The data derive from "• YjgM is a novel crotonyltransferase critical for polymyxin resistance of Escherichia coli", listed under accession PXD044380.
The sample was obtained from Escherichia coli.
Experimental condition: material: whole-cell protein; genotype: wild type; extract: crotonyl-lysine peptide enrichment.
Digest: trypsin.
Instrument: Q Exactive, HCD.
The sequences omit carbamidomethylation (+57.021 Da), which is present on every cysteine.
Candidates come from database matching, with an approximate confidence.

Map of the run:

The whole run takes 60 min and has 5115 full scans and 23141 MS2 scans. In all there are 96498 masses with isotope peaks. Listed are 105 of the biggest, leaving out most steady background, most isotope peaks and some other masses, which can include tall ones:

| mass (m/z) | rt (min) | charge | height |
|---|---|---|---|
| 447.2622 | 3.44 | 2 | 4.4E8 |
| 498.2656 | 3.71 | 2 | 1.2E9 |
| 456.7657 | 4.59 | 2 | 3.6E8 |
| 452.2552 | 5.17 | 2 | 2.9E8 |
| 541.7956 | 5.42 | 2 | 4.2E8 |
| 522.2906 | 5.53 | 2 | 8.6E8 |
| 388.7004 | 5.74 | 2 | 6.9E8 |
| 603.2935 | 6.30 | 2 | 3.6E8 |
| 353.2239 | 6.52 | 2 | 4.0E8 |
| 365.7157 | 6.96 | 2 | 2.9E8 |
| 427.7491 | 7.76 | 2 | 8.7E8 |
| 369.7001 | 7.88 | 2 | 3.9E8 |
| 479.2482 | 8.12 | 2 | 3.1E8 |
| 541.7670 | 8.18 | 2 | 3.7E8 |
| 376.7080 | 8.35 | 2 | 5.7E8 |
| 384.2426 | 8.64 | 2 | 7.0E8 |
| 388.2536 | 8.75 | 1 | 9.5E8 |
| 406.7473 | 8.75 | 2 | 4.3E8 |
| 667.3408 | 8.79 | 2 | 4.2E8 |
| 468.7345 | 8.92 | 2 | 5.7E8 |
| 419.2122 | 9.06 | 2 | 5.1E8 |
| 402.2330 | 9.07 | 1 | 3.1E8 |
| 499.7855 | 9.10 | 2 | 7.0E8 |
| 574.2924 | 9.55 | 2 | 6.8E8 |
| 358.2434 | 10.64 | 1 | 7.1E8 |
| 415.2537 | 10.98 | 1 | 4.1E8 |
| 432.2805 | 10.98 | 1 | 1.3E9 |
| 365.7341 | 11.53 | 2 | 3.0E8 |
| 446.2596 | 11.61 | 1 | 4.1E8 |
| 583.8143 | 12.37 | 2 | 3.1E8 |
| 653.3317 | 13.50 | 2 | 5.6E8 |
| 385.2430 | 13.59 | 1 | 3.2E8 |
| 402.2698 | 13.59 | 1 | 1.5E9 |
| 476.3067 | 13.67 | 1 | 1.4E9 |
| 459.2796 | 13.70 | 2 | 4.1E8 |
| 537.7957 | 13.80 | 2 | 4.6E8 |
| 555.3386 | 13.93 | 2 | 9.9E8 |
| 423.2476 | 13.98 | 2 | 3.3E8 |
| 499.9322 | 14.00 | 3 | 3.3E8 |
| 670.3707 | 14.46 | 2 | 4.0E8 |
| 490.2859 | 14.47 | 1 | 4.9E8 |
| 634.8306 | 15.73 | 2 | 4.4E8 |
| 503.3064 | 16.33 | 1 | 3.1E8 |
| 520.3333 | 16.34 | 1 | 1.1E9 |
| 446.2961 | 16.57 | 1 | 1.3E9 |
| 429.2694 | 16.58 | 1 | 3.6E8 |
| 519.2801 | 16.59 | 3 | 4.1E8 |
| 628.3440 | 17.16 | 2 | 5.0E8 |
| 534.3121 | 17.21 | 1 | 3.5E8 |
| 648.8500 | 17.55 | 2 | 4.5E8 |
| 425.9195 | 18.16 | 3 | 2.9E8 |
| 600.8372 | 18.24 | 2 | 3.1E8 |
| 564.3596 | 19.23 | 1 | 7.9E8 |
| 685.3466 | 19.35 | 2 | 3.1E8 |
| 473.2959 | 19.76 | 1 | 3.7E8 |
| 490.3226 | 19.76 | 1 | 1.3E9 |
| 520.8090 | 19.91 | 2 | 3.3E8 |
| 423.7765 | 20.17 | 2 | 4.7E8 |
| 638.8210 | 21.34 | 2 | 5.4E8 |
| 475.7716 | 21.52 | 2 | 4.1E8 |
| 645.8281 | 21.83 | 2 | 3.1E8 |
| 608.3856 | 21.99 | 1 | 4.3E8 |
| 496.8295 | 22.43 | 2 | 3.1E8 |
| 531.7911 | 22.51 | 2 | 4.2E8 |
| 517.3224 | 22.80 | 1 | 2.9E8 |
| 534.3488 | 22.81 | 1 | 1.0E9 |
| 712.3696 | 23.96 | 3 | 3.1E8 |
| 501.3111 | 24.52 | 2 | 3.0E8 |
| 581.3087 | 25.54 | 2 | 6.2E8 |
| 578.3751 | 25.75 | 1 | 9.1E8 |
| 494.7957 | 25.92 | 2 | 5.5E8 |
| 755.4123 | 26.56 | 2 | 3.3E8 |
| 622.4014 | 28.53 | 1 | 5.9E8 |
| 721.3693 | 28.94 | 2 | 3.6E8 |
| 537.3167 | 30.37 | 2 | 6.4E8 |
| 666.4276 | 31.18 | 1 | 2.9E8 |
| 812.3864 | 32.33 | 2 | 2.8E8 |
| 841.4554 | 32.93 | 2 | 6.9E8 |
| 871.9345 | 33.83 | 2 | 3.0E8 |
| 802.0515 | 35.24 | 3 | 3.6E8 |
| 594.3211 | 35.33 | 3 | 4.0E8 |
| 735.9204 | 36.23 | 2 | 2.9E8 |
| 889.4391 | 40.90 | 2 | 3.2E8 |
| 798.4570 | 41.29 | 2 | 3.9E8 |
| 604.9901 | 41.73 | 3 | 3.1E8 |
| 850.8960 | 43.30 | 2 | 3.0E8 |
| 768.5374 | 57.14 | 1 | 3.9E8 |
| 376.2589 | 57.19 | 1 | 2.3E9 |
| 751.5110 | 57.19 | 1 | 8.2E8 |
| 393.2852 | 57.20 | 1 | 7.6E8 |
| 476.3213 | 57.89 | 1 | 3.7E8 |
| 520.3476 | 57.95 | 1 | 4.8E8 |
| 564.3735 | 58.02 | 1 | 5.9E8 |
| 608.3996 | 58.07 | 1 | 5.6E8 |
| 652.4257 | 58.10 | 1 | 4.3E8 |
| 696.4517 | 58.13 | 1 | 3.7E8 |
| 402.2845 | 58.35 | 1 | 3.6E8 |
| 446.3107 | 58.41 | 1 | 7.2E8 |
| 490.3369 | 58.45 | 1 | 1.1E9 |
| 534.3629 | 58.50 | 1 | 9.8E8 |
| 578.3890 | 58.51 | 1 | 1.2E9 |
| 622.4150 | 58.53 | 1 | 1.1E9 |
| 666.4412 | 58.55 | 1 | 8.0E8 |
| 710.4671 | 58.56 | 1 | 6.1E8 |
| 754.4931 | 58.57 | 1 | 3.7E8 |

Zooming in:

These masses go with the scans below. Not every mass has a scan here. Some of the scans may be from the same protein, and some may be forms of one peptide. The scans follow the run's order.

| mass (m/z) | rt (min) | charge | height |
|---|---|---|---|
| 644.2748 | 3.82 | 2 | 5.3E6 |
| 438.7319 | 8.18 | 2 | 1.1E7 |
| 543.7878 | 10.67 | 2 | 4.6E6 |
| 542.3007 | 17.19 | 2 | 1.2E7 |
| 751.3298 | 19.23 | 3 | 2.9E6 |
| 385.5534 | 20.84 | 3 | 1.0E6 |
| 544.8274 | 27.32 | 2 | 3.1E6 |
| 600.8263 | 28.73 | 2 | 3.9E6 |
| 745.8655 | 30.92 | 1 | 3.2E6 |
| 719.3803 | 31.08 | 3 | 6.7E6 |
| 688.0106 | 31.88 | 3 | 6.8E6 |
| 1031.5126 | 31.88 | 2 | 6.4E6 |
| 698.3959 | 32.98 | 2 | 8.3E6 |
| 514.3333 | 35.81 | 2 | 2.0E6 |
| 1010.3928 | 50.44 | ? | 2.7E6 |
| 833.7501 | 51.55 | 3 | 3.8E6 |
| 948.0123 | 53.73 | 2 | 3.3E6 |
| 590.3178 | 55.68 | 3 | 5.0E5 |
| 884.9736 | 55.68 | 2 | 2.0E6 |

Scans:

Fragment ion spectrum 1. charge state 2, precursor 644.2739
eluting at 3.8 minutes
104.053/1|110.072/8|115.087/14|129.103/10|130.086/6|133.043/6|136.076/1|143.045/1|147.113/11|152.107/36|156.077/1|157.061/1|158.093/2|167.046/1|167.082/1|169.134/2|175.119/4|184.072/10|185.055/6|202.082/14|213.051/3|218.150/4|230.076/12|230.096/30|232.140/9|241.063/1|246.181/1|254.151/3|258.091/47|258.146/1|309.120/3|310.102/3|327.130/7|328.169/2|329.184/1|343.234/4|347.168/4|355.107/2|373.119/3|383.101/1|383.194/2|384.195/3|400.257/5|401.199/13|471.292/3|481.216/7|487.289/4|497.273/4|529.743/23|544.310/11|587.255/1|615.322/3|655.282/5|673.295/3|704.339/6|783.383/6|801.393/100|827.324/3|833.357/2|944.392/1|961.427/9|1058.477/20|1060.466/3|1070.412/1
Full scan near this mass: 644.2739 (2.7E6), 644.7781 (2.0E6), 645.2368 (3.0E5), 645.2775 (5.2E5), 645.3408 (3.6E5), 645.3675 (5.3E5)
Proposed peptide: NDPCPCGSGK(+68.03)K (very strong)
Labelled peaks: y1-H2O 129.103 | y1-NH3 130.086 | imm. C(cam) 133.043 | y1 147.113 | a2 202.082 | b2-NH3 213.051 | b2 230.076 | internal PC-CO 230.096 | internal GK(+68.03) 254.151 | internal PC 258.091 | b3-H2O 309.120 | b3-NH3 310.102 | b3 327.130 | y2 343.234 | internal DPC 373.119 | y3 400.257 | y7^2 401.199 | y8^2 481.216 | y4 487.289 | y9^2 529.743 | y5 544.310 | y10^2 587.255 | y6 704.339 | y7-H2O 783.383 | y7 801.393 | y8-NH3 944.392 | y8 961.427 | y9 1058.477

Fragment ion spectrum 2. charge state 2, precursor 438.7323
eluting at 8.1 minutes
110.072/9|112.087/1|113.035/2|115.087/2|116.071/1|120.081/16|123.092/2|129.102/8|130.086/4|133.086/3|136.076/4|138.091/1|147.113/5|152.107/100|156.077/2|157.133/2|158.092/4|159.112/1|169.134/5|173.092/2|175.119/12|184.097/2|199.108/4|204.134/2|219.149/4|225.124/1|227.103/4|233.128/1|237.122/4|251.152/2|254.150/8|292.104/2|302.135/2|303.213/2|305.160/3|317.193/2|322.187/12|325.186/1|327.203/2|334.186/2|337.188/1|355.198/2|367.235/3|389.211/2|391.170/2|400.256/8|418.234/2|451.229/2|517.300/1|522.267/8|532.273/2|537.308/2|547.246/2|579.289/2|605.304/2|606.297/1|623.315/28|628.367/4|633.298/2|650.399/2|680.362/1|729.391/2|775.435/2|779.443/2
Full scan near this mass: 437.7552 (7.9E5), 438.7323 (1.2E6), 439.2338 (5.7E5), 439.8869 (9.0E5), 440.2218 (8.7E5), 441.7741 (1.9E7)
Proposed peptide: GK(+68.03)TAEFR (very strong)
Labelled peaks: imm. R-NH3 112.087 | imm. F 120.081 | y1-NH3 158.092 | y1 175.119 | b2-NH3 237.122 | b2 254.150 | internal TAE 302.135 | y2-NH3 305.160 | y2 322.187 | a3 327.203 | b3-H2O 337.188 | b3 355.198 | y3 451.229 | y4 522.267 | y5-H2O 605.304 | y5 623.315

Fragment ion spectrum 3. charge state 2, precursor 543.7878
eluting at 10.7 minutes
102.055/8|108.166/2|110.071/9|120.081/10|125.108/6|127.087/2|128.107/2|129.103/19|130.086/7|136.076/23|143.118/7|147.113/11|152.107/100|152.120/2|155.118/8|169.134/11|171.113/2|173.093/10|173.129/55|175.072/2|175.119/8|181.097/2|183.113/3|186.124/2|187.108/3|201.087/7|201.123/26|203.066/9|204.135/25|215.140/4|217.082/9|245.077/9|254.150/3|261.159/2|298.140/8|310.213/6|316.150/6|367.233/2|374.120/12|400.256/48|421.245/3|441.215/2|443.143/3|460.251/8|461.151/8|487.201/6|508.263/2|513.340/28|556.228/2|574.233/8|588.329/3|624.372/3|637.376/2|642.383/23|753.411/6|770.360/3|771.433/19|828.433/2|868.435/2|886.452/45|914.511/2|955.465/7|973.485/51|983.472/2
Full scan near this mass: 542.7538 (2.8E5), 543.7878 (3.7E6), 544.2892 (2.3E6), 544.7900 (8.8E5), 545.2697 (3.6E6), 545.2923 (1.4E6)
Proposed peptide: LSDEELK(+68.03)GK (very strong)
Labelled peaks: imm. E 102.055 | y1-H2O 129.103 | y1-NH3 130.086 | y1 147.113 | a2 173.129 | internal SD-CO 175.072 | b2-H2O 183.113 | y2-H2O 186.124 | y2-NH3 187.108 | b2 201.123 | internal SD 203.066 | y2 204.135 | internal DE-CO 217.082 | internal DE 245.077 | internal K(+68.03)G 254.150 | b3-H2O 298.140 | internal LK(+68.03) 310.213 | b3 316.150 | internal LK(+68.03)G 367.233 | internal DEE 374.120 | y3 400.256 | internal SDEE 461.151 | internal DEEL 487.201 | y4 513.340 | b5-H2O 556.228 | b5 574.233 | y5-H2O 624.372 | y5 642.383 | y6-H2O 753.411 | y6 771.433 | y7-H2O 868.435 | y7 886.452 | y8-H2O 955.465 | y8 973.485

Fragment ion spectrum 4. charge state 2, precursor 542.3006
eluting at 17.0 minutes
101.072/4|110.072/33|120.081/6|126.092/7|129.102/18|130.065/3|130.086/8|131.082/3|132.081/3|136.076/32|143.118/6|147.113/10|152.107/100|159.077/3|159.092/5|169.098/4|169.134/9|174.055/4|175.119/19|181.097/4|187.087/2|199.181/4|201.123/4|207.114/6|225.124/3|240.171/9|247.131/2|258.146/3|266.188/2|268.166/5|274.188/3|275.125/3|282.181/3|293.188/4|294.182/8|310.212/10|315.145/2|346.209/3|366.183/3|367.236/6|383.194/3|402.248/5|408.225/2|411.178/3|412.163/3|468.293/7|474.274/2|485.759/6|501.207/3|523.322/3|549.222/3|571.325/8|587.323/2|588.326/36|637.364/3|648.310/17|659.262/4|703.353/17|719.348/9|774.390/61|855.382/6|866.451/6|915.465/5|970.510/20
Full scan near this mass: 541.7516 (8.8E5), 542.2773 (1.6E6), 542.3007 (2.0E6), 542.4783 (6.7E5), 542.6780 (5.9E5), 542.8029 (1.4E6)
Proposed peptide: IK(+68.03)ADWQVR (very strong)
Labelled peaks: imm. Q 101.072 | imm. W 159.092 | y1 175.119 | y2 274.188 | b2-NH3 293.188 | b2 310.212 | internal K(+68.03)AD 383.194 | y3 402.248 | y7^2 485.759 | internal ADWQ 501.207 | y4 588.326 | y5 703.353 | y6 774.390 | y7 970.510

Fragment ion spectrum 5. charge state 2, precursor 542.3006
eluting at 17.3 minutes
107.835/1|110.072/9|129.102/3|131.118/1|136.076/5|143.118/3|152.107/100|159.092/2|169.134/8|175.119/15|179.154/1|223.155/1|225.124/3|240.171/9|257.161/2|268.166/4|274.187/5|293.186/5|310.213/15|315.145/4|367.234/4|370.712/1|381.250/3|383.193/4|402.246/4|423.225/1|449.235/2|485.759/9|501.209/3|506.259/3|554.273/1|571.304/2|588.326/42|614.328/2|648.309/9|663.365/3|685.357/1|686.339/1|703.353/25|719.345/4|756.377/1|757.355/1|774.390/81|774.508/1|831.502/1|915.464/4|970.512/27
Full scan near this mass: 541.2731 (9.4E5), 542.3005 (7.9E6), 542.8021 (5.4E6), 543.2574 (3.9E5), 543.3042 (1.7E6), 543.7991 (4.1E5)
The same precursor as scan 4 and at about the same time. Recurring here: scan 4's y1, y2, y3, y4, y5, y6, y7 and y7^2.
Proposed peptide: IK(+68.03)ADWQVR (very strong)
Labelled peaks: imm. W 159.092 | y1 175.119 | internal K(+68.03)A-CO 240.171 | y2-NH3 257.161 | internal K(+68.03)A 268.166 | y2 274.187 | b2-NH3 293.186 | b2 310.213 | internal WQ 315.145 | b3 381.250 | internal K(+68.03)AD 383.193 | y3 402.246 | y7^2 485.759 | internal ADWQ 501.209 | y4-NH3 571.304 | y4 588.326 | y5 703.353 | y6-H2O 756.377 | y6 774.390 | y7 970.512

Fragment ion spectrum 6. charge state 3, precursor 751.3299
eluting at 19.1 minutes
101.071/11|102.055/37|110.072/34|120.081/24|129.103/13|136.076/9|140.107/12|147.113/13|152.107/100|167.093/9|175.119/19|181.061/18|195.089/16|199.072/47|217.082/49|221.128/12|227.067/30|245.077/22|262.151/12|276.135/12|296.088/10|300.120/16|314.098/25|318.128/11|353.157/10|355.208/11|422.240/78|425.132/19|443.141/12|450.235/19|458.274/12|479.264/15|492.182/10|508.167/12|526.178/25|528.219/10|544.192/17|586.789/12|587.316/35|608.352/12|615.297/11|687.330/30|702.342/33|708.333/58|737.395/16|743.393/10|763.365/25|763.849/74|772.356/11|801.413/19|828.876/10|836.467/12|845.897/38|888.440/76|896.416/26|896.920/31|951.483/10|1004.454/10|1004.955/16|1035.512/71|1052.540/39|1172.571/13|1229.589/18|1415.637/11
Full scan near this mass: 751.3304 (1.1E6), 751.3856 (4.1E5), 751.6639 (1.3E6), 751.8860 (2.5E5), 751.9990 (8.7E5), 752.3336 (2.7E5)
Proposed peptide: EDSETFQGEGHFSVDEK(+68.03)SR (very strong)
Labelled peaks: imm. Q 101.071 | a1 102.055 | imm. H 110.072 | imm. F 120.081 | internal GH-CO 167.093 | y1 175.119 | internal GH 195.089 | a2 217.082 | y3-NH3^2 221.128 | b2-H2O 227.067 | b2 245.077 | y2 262.151 | internal FQ 276.135 | internal SET-H2O 300.120 | b3-H2O 314.098 | internal SET 318.128 | b4-H2O 443.141 | y3 458.274 | b5-H2O 544.192 | y9^2 586.789 | y4 587.316 | y10^2 615.297 | y5 702.342 | y12^2 708.333 | y13-H2O^2 763.365 | y13-NH3^2 763.849 | y13^2 772.356 | y6 801.413 | y14^2 845.897 | y7 888.440 | y15^2 896.416 | y15^2+i 896.920 | y17^2 1004.454 | y17^2+i 1004.955 | y8 1035.512 | y9 1172.571 | y10 1229.589 | y12 1415.637

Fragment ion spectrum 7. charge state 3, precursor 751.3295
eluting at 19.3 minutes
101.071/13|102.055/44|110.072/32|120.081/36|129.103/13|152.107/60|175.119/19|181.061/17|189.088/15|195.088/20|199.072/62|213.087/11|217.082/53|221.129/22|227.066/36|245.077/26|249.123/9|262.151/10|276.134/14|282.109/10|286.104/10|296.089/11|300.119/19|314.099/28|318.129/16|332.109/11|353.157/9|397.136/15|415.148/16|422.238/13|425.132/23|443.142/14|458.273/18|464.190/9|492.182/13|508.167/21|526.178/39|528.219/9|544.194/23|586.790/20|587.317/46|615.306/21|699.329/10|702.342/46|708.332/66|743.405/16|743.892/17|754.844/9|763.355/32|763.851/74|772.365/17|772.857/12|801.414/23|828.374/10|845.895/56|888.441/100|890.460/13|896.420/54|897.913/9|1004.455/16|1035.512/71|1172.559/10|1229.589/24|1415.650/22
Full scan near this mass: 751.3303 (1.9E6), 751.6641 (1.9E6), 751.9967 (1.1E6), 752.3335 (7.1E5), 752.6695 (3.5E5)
The same precursor as scan 6 and at about the same time. Shared peaks include that scan's y10, y10^2, y12, y12^2, y13^2, y14^2, y15^2 and y17^2.
Proposed peptide: EDSETFQGEGHFSVDEK(+68.03)SR (very strong)
Labelled peaks: imm. Q 101.071 | a1 102.055 | imm. H 110.072 | imm. F 120.081 | y1 175.119 | internal GH 195.088 | a2 217.082 | y3-NH3^2 221.129 | b2-H2O 227.066 | b2 245.077 | internal TF 249.123 | y2 262.151 | internal FQ 276.134 | internal SET-H2O 300.119 | b3-H2O 314.099 | internal SET 318.129 | b3 332.109 | b4-H2O 443.142 | y3 458.273 | b5-H2O 544.194 | y9^2 586.790 | y4 587.317 | y10^2 615.306 | y12-H2O^2 699.329 | y5 702.342 | y12^2 708.332 | y13-H2O^2 763.355 | y13-NH3^2 763.851 | y13^2 772.365 | y6 801.414 | y14^2 845.895 | y7 888.441 | y15^2 896.420 | y17^2 1004.455 | y8 1035.512 | y9 1172.559 | y10 1229.589 | y12 1415.650

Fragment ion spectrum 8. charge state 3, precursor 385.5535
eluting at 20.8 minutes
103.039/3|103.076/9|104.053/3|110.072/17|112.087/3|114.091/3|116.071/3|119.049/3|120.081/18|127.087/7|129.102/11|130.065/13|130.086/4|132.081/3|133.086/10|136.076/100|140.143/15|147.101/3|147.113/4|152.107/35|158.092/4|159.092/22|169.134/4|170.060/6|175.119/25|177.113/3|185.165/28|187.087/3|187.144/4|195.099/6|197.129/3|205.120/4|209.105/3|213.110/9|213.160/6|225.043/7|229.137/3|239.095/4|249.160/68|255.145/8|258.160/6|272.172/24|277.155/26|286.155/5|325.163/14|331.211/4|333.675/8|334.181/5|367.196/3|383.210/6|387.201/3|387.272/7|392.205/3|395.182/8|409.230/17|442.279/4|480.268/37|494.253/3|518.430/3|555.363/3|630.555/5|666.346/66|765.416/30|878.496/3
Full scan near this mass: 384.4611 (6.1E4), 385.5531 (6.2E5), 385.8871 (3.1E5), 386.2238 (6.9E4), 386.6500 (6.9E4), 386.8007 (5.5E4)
Proposed peptide: IYLVWAHPR (very strong)
Labelled peaks: imm. H 110.072 | imm. R-NH3 112.087 | imm. Y 136.076 | y1-NH3 158.092 | imm. W 159.092 | y1 175.119 | internal LV-CO 185.165 | y3^2 205.120 | internal AH 209.105 | internal LV 213.160 | a2 249.160 | y2-NH3 255.145 | internal VW-CO 258.160 | y2 272.172 | b2 277.155 | internal VW 286.155 | y5-NH3^2 325.163 | y5^2 333.675 | y6^2 383.210 | y3-NH3 392.205 | internal WAH 395.182 | y3 409.230 | y4 480.268 | internal VWAH 494.253 | y5 666.346 | y6 765.416 | y7 878.496

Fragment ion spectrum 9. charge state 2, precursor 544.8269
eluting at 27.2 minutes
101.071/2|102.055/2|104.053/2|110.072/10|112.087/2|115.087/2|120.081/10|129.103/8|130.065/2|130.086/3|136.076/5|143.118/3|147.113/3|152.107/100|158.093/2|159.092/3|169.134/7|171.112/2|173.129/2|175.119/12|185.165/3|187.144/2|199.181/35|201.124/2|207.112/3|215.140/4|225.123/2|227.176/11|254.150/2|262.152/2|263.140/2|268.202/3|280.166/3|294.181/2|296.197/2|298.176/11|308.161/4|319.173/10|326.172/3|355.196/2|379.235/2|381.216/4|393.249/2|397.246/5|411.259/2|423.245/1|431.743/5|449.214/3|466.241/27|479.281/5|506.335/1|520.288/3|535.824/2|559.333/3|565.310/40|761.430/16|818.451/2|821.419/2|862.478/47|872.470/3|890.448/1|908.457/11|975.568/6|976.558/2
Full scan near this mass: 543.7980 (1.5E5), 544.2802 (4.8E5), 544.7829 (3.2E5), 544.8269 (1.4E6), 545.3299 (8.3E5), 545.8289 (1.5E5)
Proposed peptide: LLTK(+68.03)VFGSR (very strong)
Labelled peaks: imm. R-NH3 112.087 | imm. F 120.081 | y1-NH3 158.093 | y1 175.119 | internal LT-CO 187.144 | a2 199.181 | internal LT 215.140 | b2 227.176 | y2 262.152 | internal K(+68.03)V-CO 268.202 | internal TK(+68.03)-H2O 280.166 | internal K(+68.03)V 296.197 | internal TK(+68.03) 298.176 | y3 319.173 | internal TK(+68.03)V-H2O 379.235 | y6^2 381.216 | internal LTK(+68.03)-H2O 393.249 | internal TK(+68.03)V 397.246 | internal LTK(+68.03) 411.259 | y7^2 431.743 | y4-NH3 449.214 | y4 466.241 | y8-H2O^2 479.281 | b4-H2O 506.335 | precursor-H2O^2 535.824 | y5 565.310 | y6 761.430 | y7 862.478 | y8 975.568

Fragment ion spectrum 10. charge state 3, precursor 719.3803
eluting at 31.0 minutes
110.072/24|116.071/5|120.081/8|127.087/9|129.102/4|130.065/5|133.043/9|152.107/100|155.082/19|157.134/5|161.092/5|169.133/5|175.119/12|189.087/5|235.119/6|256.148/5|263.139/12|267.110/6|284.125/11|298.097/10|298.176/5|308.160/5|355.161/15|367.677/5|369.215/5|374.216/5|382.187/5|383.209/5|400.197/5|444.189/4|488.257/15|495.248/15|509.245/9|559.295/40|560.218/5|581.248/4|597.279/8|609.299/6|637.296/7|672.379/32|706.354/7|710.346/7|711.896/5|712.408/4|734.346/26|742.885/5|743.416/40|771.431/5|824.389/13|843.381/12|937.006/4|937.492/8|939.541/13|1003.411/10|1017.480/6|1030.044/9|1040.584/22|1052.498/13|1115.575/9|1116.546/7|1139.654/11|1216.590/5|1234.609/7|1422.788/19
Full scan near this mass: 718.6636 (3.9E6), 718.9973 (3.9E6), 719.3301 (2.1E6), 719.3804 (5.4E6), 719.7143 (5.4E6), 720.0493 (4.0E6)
Proposed peptide: PGEAIEHPWVTK(+68.03)AIANAQR (strong)
Labelled peaks: imm. H 110.072 | a2 127.087 | b2 155.082 | y1 175.119 | internal HP 235.119 | internal EH 267.110 | b3 284.125 | internal TK(+68.03) 298.176 | b4 355.161 | b7^2 367.677 | internal TK(+68.03)A 369.215 | y3 374.216 | internal PWV 383.209 | y4 488.257 | b9^2 509.245 | y5 559.295 | b11^2 609.299 | y6 672.379 | a7 706.354 | y12^2 711.896 | b7 734.346 | b13^2 742.885 | y7 743.416 | y16^2 937.006 | y8 939.541 | b9 1017.480 | y18^2 1030.044 | y9 1040.584 | b10 1116.546 | y10 1139.654 | y12 1422.788

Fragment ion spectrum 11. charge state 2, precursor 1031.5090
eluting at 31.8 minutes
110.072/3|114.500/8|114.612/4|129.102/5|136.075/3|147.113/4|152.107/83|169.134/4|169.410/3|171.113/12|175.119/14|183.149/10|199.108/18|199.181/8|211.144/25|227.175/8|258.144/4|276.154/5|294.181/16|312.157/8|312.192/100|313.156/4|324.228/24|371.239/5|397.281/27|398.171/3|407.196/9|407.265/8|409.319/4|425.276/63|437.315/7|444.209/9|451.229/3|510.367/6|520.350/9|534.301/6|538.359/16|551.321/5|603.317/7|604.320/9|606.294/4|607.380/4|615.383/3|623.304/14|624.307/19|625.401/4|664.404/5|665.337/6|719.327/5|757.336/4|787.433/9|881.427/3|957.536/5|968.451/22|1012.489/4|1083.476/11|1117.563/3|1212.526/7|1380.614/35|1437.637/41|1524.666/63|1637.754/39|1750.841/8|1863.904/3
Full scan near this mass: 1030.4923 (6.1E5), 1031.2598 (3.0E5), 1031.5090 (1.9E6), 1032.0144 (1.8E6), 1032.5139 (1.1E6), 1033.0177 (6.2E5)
Proposed peptide: TPLIISGPAEDSSEMYK(+68.03)R (very strong)
Labelled peaks: imm. Y 136.075 | a2 171.113 | y1 175.119 | internal PL-CO 183.149 | b2 199.108 | internal LI-CO 199.181 | internal PL 211.144 | internal LI 227.175 | internal ISG 258.144 | b3-H2O 294.181 | b3 312.192 | internal PLI 324.228 | y2 371.239 | a4 397.281 | b4-H2O 407.265 | b4 425.276 | internal PLII 437.315 | a5 510.367 | b5-H2O 520.350 | y3 534.301 | b5 538.359 | b6-H2O 607.380 | b6 625.401 | b7-H2O 664.404 | y4 665.337 | y12^2 719.327 | y6 881.427 | y7 968.451 | y8 1083.476 | y9 1212.526 | y11 1380.614 | y12 1437.637 | y13 1524.666 | y14 1637.754 | y15 1750.841 | y16 1863.904

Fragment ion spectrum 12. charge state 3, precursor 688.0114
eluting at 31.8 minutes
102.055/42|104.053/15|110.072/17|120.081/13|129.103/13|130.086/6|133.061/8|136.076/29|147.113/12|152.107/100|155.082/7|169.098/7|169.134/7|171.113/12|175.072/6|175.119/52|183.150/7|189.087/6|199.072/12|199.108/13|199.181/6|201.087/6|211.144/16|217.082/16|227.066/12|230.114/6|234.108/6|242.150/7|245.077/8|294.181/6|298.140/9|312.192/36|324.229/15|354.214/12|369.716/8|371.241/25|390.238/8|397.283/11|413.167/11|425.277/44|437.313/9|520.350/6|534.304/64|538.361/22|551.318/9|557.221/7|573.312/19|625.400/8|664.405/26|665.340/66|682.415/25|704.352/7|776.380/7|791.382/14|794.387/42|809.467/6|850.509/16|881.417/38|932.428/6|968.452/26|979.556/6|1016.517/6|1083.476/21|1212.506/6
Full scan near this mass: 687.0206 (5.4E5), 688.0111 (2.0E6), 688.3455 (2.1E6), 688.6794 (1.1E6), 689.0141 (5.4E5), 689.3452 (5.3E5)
Same neutral mass as scan 11, in a different charge state and at about the same time. Recurring here: that scan's b5, y1, y2, y3, y4, y6, y7 and y8.
Proposed peptide: TPLIISGPAEDSSEMYK(+68.03)R (very strong)
Labelled peaks: imm. E 102.055 | imm. M 104.053 | imm. Y 136.076 | internal GP 155.082 | internal PA 169.098 | a2 171.113 | internal SS 175.072 | y1 175.119 | internal PL-CO 183.150 | internal SE-CO 189.087 | internal SE-H2O 199.072 | b2 199.108 | internal AE 201.087 | internal PL 211.144 | internal SE 217.082 | internal ED-H2O 227.066 | internal ED 245.077 | b3-H2O 294.181 | internal PAE 298.140 | b3 312.192 | internal PLI 324.229 | y2-NH3 354.214 | y2 371.241 | a4 397.283 | internal PAED 413.167 | b4 425.277 | internal PLII 437.313 | b5-H2O 520.350 | y3 534.304 | b5 538.361 | b7-H2O 664.405 | y4 665.340 | b7 682.415 | y5-H2O 776.380 | y5 794.387 | b9 850.509 | y6 881.417 | y7 968.452 | b10 979.556 | y8 1083.476

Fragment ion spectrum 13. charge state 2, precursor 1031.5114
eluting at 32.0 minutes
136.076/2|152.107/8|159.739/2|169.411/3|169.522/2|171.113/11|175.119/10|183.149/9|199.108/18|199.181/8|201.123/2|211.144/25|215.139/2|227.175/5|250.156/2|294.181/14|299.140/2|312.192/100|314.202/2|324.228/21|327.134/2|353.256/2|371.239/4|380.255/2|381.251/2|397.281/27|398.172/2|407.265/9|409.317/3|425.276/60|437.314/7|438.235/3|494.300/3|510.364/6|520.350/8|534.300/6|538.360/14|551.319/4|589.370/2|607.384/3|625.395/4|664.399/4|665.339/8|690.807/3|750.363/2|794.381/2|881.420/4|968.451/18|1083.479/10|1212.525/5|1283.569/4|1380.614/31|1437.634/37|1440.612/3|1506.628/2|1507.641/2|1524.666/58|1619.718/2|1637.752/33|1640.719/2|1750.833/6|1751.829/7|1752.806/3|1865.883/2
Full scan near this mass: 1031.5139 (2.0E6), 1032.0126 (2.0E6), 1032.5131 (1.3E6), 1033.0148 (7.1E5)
The same neutral mass as scan 12, at another charge and at about the same time. Recurring here: scan 12's y1, y2, y3, y4, y5, y6, y7 and y8.
Proposed peptide: TPLIISGPAEDSSEMYK(+68.03)R (very strong)
Labelled peaks: imm. Y 136.076 | a2 171.113 | y1 175.119 | internal PL-CO 183.149 | b2 199.108 | internal LI-CO 199.181 | internal IS 201.123 | internal PL 211.144 | internal LI 227.175 | b3-H2O 294.181 | b3 312.192 | internal PLI 324.228 | y2 371.239 | a4 397.281 | b4-H2O 407.265 | b4 425.276 | internal PLII 437.314 | a5 510.364 | b5-H2O 520.350 | y3 534.300 | b5 538.360 | b6-H2O 607.384 | b6 625.395 | b7-H2O 664.399 | y4 665.339 | y11^2 690.807 | y5 794.381 | y6 881.420 | y7 968.451 | y8 1083.479 | y9 1212.525 | y10 1283.569 | y11 1380.614 | y12 1437.634 | y13-NH3 1507.641 | y13 1524.666 | y14 1637.752 | y15 1750.833 | y15+i 1751.829

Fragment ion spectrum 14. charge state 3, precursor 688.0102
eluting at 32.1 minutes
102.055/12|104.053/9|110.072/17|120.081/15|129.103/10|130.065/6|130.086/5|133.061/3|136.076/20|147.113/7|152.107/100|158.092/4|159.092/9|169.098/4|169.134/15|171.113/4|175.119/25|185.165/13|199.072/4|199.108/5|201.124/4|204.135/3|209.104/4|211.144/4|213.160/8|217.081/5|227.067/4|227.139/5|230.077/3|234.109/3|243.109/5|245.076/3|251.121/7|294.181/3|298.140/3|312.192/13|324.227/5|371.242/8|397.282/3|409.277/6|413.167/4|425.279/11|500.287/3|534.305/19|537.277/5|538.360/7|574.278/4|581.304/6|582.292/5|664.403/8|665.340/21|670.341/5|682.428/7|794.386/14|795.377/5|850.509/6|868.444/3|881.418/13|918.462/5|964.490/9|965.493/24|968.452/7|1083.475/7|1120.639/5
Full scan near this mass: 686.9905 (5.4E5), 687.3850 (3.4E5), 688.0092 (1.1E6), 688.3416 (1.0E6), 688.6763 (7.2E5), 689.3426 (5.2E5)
Same neutral mass as scan 13, in a different charge state and at about the same time. Recurring here: scan 13's y1, y2, y3, y4, y5, y6, y7 and y8.
Proposed peptide: TPLIISGPAEDSSEMYK(+68.03)R (very strong)
Labelled peaks: imm. E 102.055 | imm. M 104.053 | imm. Y 136.076 | y1-NH3 158.092 | a2 171.113 | y1 175.119 | b2 199.108 | b3-H2O 294.181 | internal PAE 298.140 | b3 312.192 | internal PLI 324.227 | y2 371.242 | a4 397.282 | internal PAED 413.167 | b4 425.279 | y3 534.305 | b5 538.360 | b7-H2O 664.403 | y4 665.340 | y5 794.386 | b9 850.509 | y6 881.418 | y7 968.452 | y8 1083.475

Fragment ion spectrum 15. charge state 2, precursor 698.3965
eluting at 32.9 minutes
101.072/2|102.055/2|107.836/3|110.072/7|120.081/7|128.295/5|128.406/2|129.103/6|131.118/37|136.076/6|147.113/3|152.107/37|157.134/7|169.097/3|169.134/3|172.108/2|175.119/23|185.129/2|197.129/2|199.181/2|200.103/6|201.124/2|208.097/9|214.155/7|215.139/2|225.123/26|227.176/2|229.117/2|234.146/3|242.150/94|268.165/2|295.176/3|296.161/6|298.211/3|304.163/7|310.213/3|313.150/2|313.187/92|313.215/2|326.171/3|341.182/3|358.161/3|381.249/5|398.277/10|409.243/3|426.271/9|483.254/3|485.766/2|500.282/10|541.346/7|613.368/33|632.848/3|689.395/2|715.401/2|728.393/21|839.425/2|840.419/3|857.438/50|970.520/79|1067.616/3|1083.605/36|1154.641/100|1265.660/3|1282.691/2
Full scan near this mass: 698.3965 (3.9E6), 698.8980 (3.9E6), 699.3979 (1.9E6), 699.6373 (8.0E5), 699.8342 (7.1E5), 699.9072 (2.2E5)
Proposed peptide: IQAIIEDIK(+68.03)ER (very strong)
Labelled peaks: imm. Q 101.072 | imm. E 102.055 | internal AI-CO 157.134 | internal QA-CO 172.108 | y1 175.119 | internal AI 185.129 | internal II-CO 199.181 | internal QA 200.103 | internal DI-CO 201.124 | a2 214.155 | b2-NH3 225.123 | internal II 227.176 | internal DI 229.117 | b2 242.150 | b3-H2O 295.176 | b3-NH3 296.161 | internal AII 298.211 | y2 304.163 | internal IK(+68.03) 310.213 | b3 313.187 | internal K(+68.03)E 326.171 | internal IED 358.161 | a4 398.277 | b4-NH3 409.243 | b4 426.271 | y3-NH3 483.254 | y7^2 485.766 | y3 500.282 | y4 613.368 | y10-H2O^2 632.848 | precursor-H2O^2 689.395 | y5 728.393 | y6-H2O 839.425 | y6 857.438 | y7 970.520 | y8 1083.605 | y9 1154.641 | y10 1282.691

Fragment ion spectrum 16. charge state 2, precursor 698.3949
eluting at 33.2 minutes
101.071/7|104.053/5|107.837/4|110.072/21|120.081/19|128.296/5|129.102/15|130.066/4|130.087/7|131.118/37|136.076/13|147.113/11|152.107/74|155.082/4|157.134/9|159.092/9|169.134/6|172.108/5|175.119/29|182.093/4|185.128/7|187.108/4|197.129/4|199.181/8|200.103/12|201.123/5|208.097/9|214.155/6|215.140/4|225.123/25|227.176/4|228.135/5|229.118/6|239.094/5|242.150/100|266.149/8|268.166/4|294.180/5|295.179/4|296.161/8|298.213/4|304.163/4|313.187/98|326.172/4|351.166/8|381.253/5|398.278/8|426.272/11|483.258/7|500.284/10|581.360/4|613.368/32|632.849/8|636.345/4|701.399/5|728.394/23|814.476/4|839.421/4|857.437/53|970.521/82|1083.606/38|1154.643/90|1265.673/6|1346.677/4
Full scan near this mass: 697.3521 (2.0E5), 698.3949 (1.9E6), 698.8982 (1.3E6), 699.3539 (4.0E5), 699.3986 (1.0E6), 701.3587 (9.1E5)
Same precursor as scan 15 and at about the same time. Shared peaks include that scan's y2, y3, y4, y5, y6, y7, y8 and y9.
Proposed peptide: IQAIIEDIK(+68.03)ER (very strong)
Labelled peaks: imm. Q 101.071 | internal AI-CO 157.134 | internal QA-CO 172.108 | y1 175.119 | internal AI 185.128 | internal II-CO 199.181 | internal QA 200.103 | internal DI-CO 201.123 | a2 214.155 | b2-NH3 225.123 | internal II 227.176 | internal DI 229.118 | b2 242.150 | b3-H2O 295.179 | b3-NH3 296.161 | internal AII 298.213 | y2 304.163 | b3 313.187 | internal K(+68.03)E 326.172 | a4 398.278 | b4 426.272 | y3-NH3 483.258 | y3 500.284 | y4 613.368 | y10-H2O^2 632.849 | y5 728.394 | y6-H2O 839.421 | y6 857.437 | y7 970.521 | y8 1083.606 | y9 1154.643 | y10-NH3 1265.673

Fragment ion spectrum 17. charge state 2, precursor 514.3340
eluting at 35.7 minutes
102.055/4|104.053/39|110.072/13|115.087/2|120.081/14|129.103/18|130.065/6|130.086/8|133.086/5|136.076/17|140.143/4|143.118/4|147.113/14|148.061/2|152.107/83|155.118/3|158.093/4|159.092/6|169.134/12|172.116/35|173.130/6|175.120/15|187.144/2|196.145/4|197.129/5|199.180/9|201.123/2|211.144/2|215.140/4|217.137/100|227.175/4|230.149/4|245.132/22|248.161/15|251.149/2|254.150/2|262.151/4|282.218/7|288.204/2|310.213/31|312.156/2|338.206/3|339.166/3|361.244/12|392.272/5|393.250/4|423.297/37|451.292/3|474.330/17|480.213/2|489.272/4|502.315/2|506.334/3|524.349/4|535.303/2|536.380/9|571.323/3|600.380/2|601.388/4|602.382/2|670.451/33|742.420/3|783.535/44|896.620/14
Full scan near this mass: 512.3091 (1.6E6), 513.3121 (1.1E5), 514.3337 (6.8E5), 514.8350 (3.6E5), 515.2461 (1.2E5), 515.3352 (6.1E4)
Proposed peptide: MLIK(+68.03)LLTK (very strong)
Labelled peaks: imm. M 104.053 | y1-H2O 129.103 | y1-NH3 130.086 | y1 147.113 | internal LT-CO 187.144 | internal LT-H2O 197.129 | internal LI-CO 199.180 | internal LT 215.140 | a2 217.137 | internal LI 227.175 | y2-H2O 230.149 | b2 245.132 | y2 248.161 | internal IK(+68.03)-CO 282.218 | internal IK(+68.03) 310.213 | y3 361.244 | y6^2 392.272 | internal LIK(+68.03) 423.297 | y4 474.330 | internal K(+68.03)LLT 524.349 | internal LIK(+68.03)L 536.380 | y5 670.451 | y6 783.535 | y7 896.620

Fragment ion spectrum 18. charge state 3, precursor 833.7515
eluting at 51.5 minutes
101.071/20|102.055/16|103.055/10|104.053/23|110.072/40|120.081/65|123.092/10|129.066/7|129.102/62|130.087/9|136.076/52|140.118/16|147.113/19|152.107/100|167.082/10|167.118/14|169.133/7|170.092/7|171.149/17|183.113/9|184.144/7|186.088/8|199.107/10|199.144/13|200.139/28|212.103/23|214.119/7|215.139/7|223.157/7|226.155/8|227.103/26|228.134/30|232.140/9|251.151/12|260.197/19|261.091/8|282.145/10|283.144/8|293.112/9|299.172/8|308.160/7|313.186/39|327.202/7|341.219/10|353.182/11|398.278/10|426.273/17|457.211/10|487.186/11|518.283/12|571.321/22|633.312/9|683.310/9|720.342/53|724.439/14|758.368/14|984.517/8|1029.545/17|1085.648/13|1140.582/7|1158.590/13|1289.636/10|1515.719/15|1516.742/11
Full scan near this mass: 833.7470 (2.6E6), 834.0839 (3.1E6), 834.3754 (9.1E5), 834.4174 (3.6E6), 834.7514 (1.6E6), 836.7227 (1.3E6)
Proposed peptide: VVNIINAMEPEMEK(+68.03)LSDEELK (very strong)
Labelled peaks: imm. E 102.055 | imm. M 104.053 | y1-H2O 129.102 | y1-NH3 130.087 | y1 147.113 | a2 171.149 | b2 199.144 | y2 260.197 | internal INA 299.172 | b3 313.186 | internal VNI 327.202 | internal NII 341.219 | a4 398.278 | b4 426.273 | internal MEK(+68.03) 457.211 | internal MEPE 487.186 | y4 518.283 | y5 633.312 | internal PEMEK(+68.03) 683.310 | y6 720.342 | b7 724.439 | y12^2 758.368 | b9 984.517 | y8 1029.545 | y9-H2O 1140.582 | y9 1158.590 | y10 1289.636 | y12 1515.719

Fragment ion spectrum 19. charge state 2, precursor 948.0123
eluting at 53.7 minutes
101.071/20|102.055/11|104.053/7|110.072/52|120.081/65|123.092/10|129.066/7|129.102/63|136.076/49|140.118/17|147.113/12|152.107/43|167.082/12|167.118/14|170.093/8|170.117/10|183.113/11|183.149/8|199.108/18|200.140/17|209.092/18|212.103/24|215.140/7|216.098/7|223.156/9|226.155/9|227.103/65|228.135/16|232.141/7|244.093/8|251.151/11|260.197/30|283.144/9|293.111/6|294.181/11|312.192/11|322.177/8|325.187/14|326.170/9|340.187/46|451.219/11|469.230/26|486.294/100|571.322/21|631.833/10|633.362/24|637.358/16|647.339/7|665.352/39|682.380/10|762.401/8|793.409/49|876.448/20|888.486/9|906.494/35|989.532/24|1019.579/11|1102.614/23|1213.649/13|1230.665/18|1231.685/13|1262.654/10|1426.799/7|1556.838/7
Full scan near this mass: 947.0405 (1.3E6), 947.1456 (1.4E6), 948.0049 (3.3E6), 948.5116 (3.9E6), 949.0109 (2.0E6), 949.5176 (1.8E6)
Proposed peptide: not identified

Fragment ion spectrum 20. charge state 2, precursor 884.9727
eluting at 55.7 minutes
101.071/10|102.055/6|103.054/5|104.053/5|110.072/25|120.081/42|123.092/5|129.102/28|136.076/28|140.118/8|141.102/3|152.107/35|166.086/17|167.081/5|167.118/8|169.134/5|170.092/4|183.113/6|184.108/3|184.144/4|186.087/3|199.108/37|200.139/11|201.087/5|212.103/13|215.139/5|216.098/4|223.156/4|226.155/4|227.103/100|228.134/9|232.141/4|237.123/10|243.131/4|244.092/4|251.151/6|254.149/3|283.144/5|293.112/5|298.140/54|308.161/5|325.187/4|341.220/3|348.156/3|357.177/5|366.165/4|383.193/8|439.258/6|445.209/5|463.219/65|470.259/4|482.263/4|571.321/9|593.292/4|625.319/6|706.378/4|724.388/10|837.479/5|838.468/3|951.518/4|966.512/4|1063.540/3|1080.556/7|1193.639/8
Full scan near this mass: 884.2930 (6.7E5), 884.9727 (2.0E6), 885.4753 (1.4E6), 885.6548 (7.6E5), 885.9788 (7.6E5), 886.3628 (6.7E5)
Proposed peptide: LEK(+68.03)GEVLENLIPEAF (strong)
Labelled peaks: imm. E 102.055 | imm. F 120.081 | y1 166.086 | a2 215.139 | y2 237.123 | b2 243.131 | internal PEA 298.140 | internal NLI 341.220 | y3-H2O 348.156 | internal LEN 357.177 | y3 366.165 | internal EK(+68.03)G 383.193 | b3 439.258 | y4-H2O 445.209 | y4 463.219 | internal LENL 470.259 | internal K(+68.03)GEV 482.263 | b5 625.319 | b6-H2O 706.378 | b6 724.388 | b7 837.479 | b8 966.512 | b9-NH3 1063.540 | b9 1080.556 | b10 1193.639

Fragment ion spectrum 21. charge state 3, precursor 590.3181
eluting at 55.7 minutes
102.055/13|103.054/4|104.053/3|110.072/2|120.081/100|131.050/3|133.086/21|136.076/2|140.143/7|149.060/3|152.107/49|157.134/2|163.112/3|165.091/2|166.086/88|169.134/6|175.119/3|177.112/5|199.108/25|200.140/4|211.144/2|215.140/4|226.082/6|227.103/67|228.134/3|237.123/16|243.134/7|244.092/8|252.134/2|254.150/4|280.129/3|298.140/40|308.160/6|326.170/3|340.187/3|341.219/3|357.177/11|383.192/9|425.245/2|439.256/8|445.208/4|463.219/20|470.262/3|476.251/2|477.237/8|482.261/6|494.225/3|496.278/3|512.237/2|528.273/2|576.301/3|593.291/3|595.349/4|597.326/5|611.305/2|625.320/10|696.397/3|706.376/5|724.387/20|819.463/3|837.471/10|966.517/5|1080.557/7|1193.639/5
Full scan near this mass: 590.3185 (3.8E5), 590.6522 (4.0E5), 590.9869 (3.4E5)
The same neutral mass as scan 20, in a different charge state and at about the same time. Shared peaks include that scan's b6, b7, b8, b9, b10, y1, y2 and y4.
Proposed peptide: LEK(+68.03)GEVLENLIPEAF (strong)
Labelled peaks: imm. E 102.055 | imm. F 120.081 | y1 166.086 | internal PE-CO 199.108 | internal NL-CO 200.140 | internal IP 211.144 | a2 215.140 | internal EN-H2O 226.082 | internal PE 227.103 | internal NL 228.134 | y2 237.123 | b2 243.134 | internal EN 244.092 | internal K(+68.03)G 254.150 | internal PEA-H2O 280.129 | internal PEA 298.140 | internal EK(+68.03)-H2O 308.160 | internal EK(+68.03) 326.170 | internal IPE 340.187 | internal NLI 341.219 | internal LEN 357.177 | internal EK(+68.03)G 383.192 | b3 439.256 | y4-H2O 445.208 | y4 463.219 | internal LENL 470.262 | internal K(+68.03)GEV 482.261 | b4 496.278 | internal EK(+68.03)GE 512.237 | y5 576.301 | b10^2 597.326 | b5 625.320 | a6 696.397 | b6-H2O 706.376 | b6 724.387 | b7-H2O 819.463 | b7 837.471 | b8 966.517 | b9 1080.557 | b10 1193.639

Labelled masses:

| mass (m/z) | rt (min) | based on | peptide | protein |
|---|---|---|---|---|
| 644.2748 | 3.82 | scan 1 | NDPCPCGSGK(+68.03)K | secA (or a close relative) |
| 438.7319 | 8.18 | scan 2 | GK(+68.03)TAEFR | secA |
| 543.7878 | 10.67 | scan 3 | LSDEELK(+68.03)GK | secA |
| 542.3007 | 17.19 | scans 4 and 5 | IK(+68.03)ADWQVR | secA |
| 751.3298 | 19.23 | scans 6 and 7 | EDSETFQGEGHFSVDEK(+68.03)SR | secA |
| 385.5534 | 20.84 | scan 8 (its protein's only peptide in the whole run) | IYLVWAHPR | ycaK (rests on one peptide) |
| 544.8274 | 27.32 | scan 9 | LLTK(+68.03)VFGSR | secA |
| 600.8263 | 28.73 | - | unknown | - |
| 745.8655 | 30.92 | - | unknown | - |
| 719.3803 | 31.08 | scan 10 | PGEAIEHPWVTK(+68.03)AIANAQR | secA |
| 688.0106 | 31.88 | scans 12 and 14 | TPLIISGPAEDSSEMYK(+68.03)R | secA |
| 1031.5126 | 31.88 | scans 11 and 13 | TPLIISGPAEDSSEMYK(+68.03)R | secA |
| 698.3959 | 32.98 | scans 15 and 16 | IQAIIEDIK(+68.03)ER | secA |
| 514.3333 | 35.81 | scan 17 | MLIK(+68.03)LLTK | secA |
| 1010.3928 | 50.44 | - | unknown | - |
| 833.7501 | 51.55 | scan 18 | VVNIINAMEPEMEK(+68.03)LSDEELK | secA |
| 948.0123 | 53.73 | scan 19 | unknown | - |
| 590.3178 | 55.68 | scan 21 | LEK(+68.03)GEVLENLIPEAF | secA |
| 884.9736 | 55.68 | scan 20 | LEK(+68.03)GEVLENLIPEAF | secA |

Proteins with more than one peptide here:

- Scans 1, 2, 3, 4, 5, 6, 7, 9, 10, 11, 12, 13, 14, 15, 16, 17, 18, 20 and 21: 12 peptides of Protein translocase subunit SecA (secA, Q8X996). These scans cover residues 1-13, 24-51, 54-68, 221-238, 252-270, 435-445, 537-544, 614-632 and 882-892 of its 901 residues. 1 of the peptides could also come from a close relative.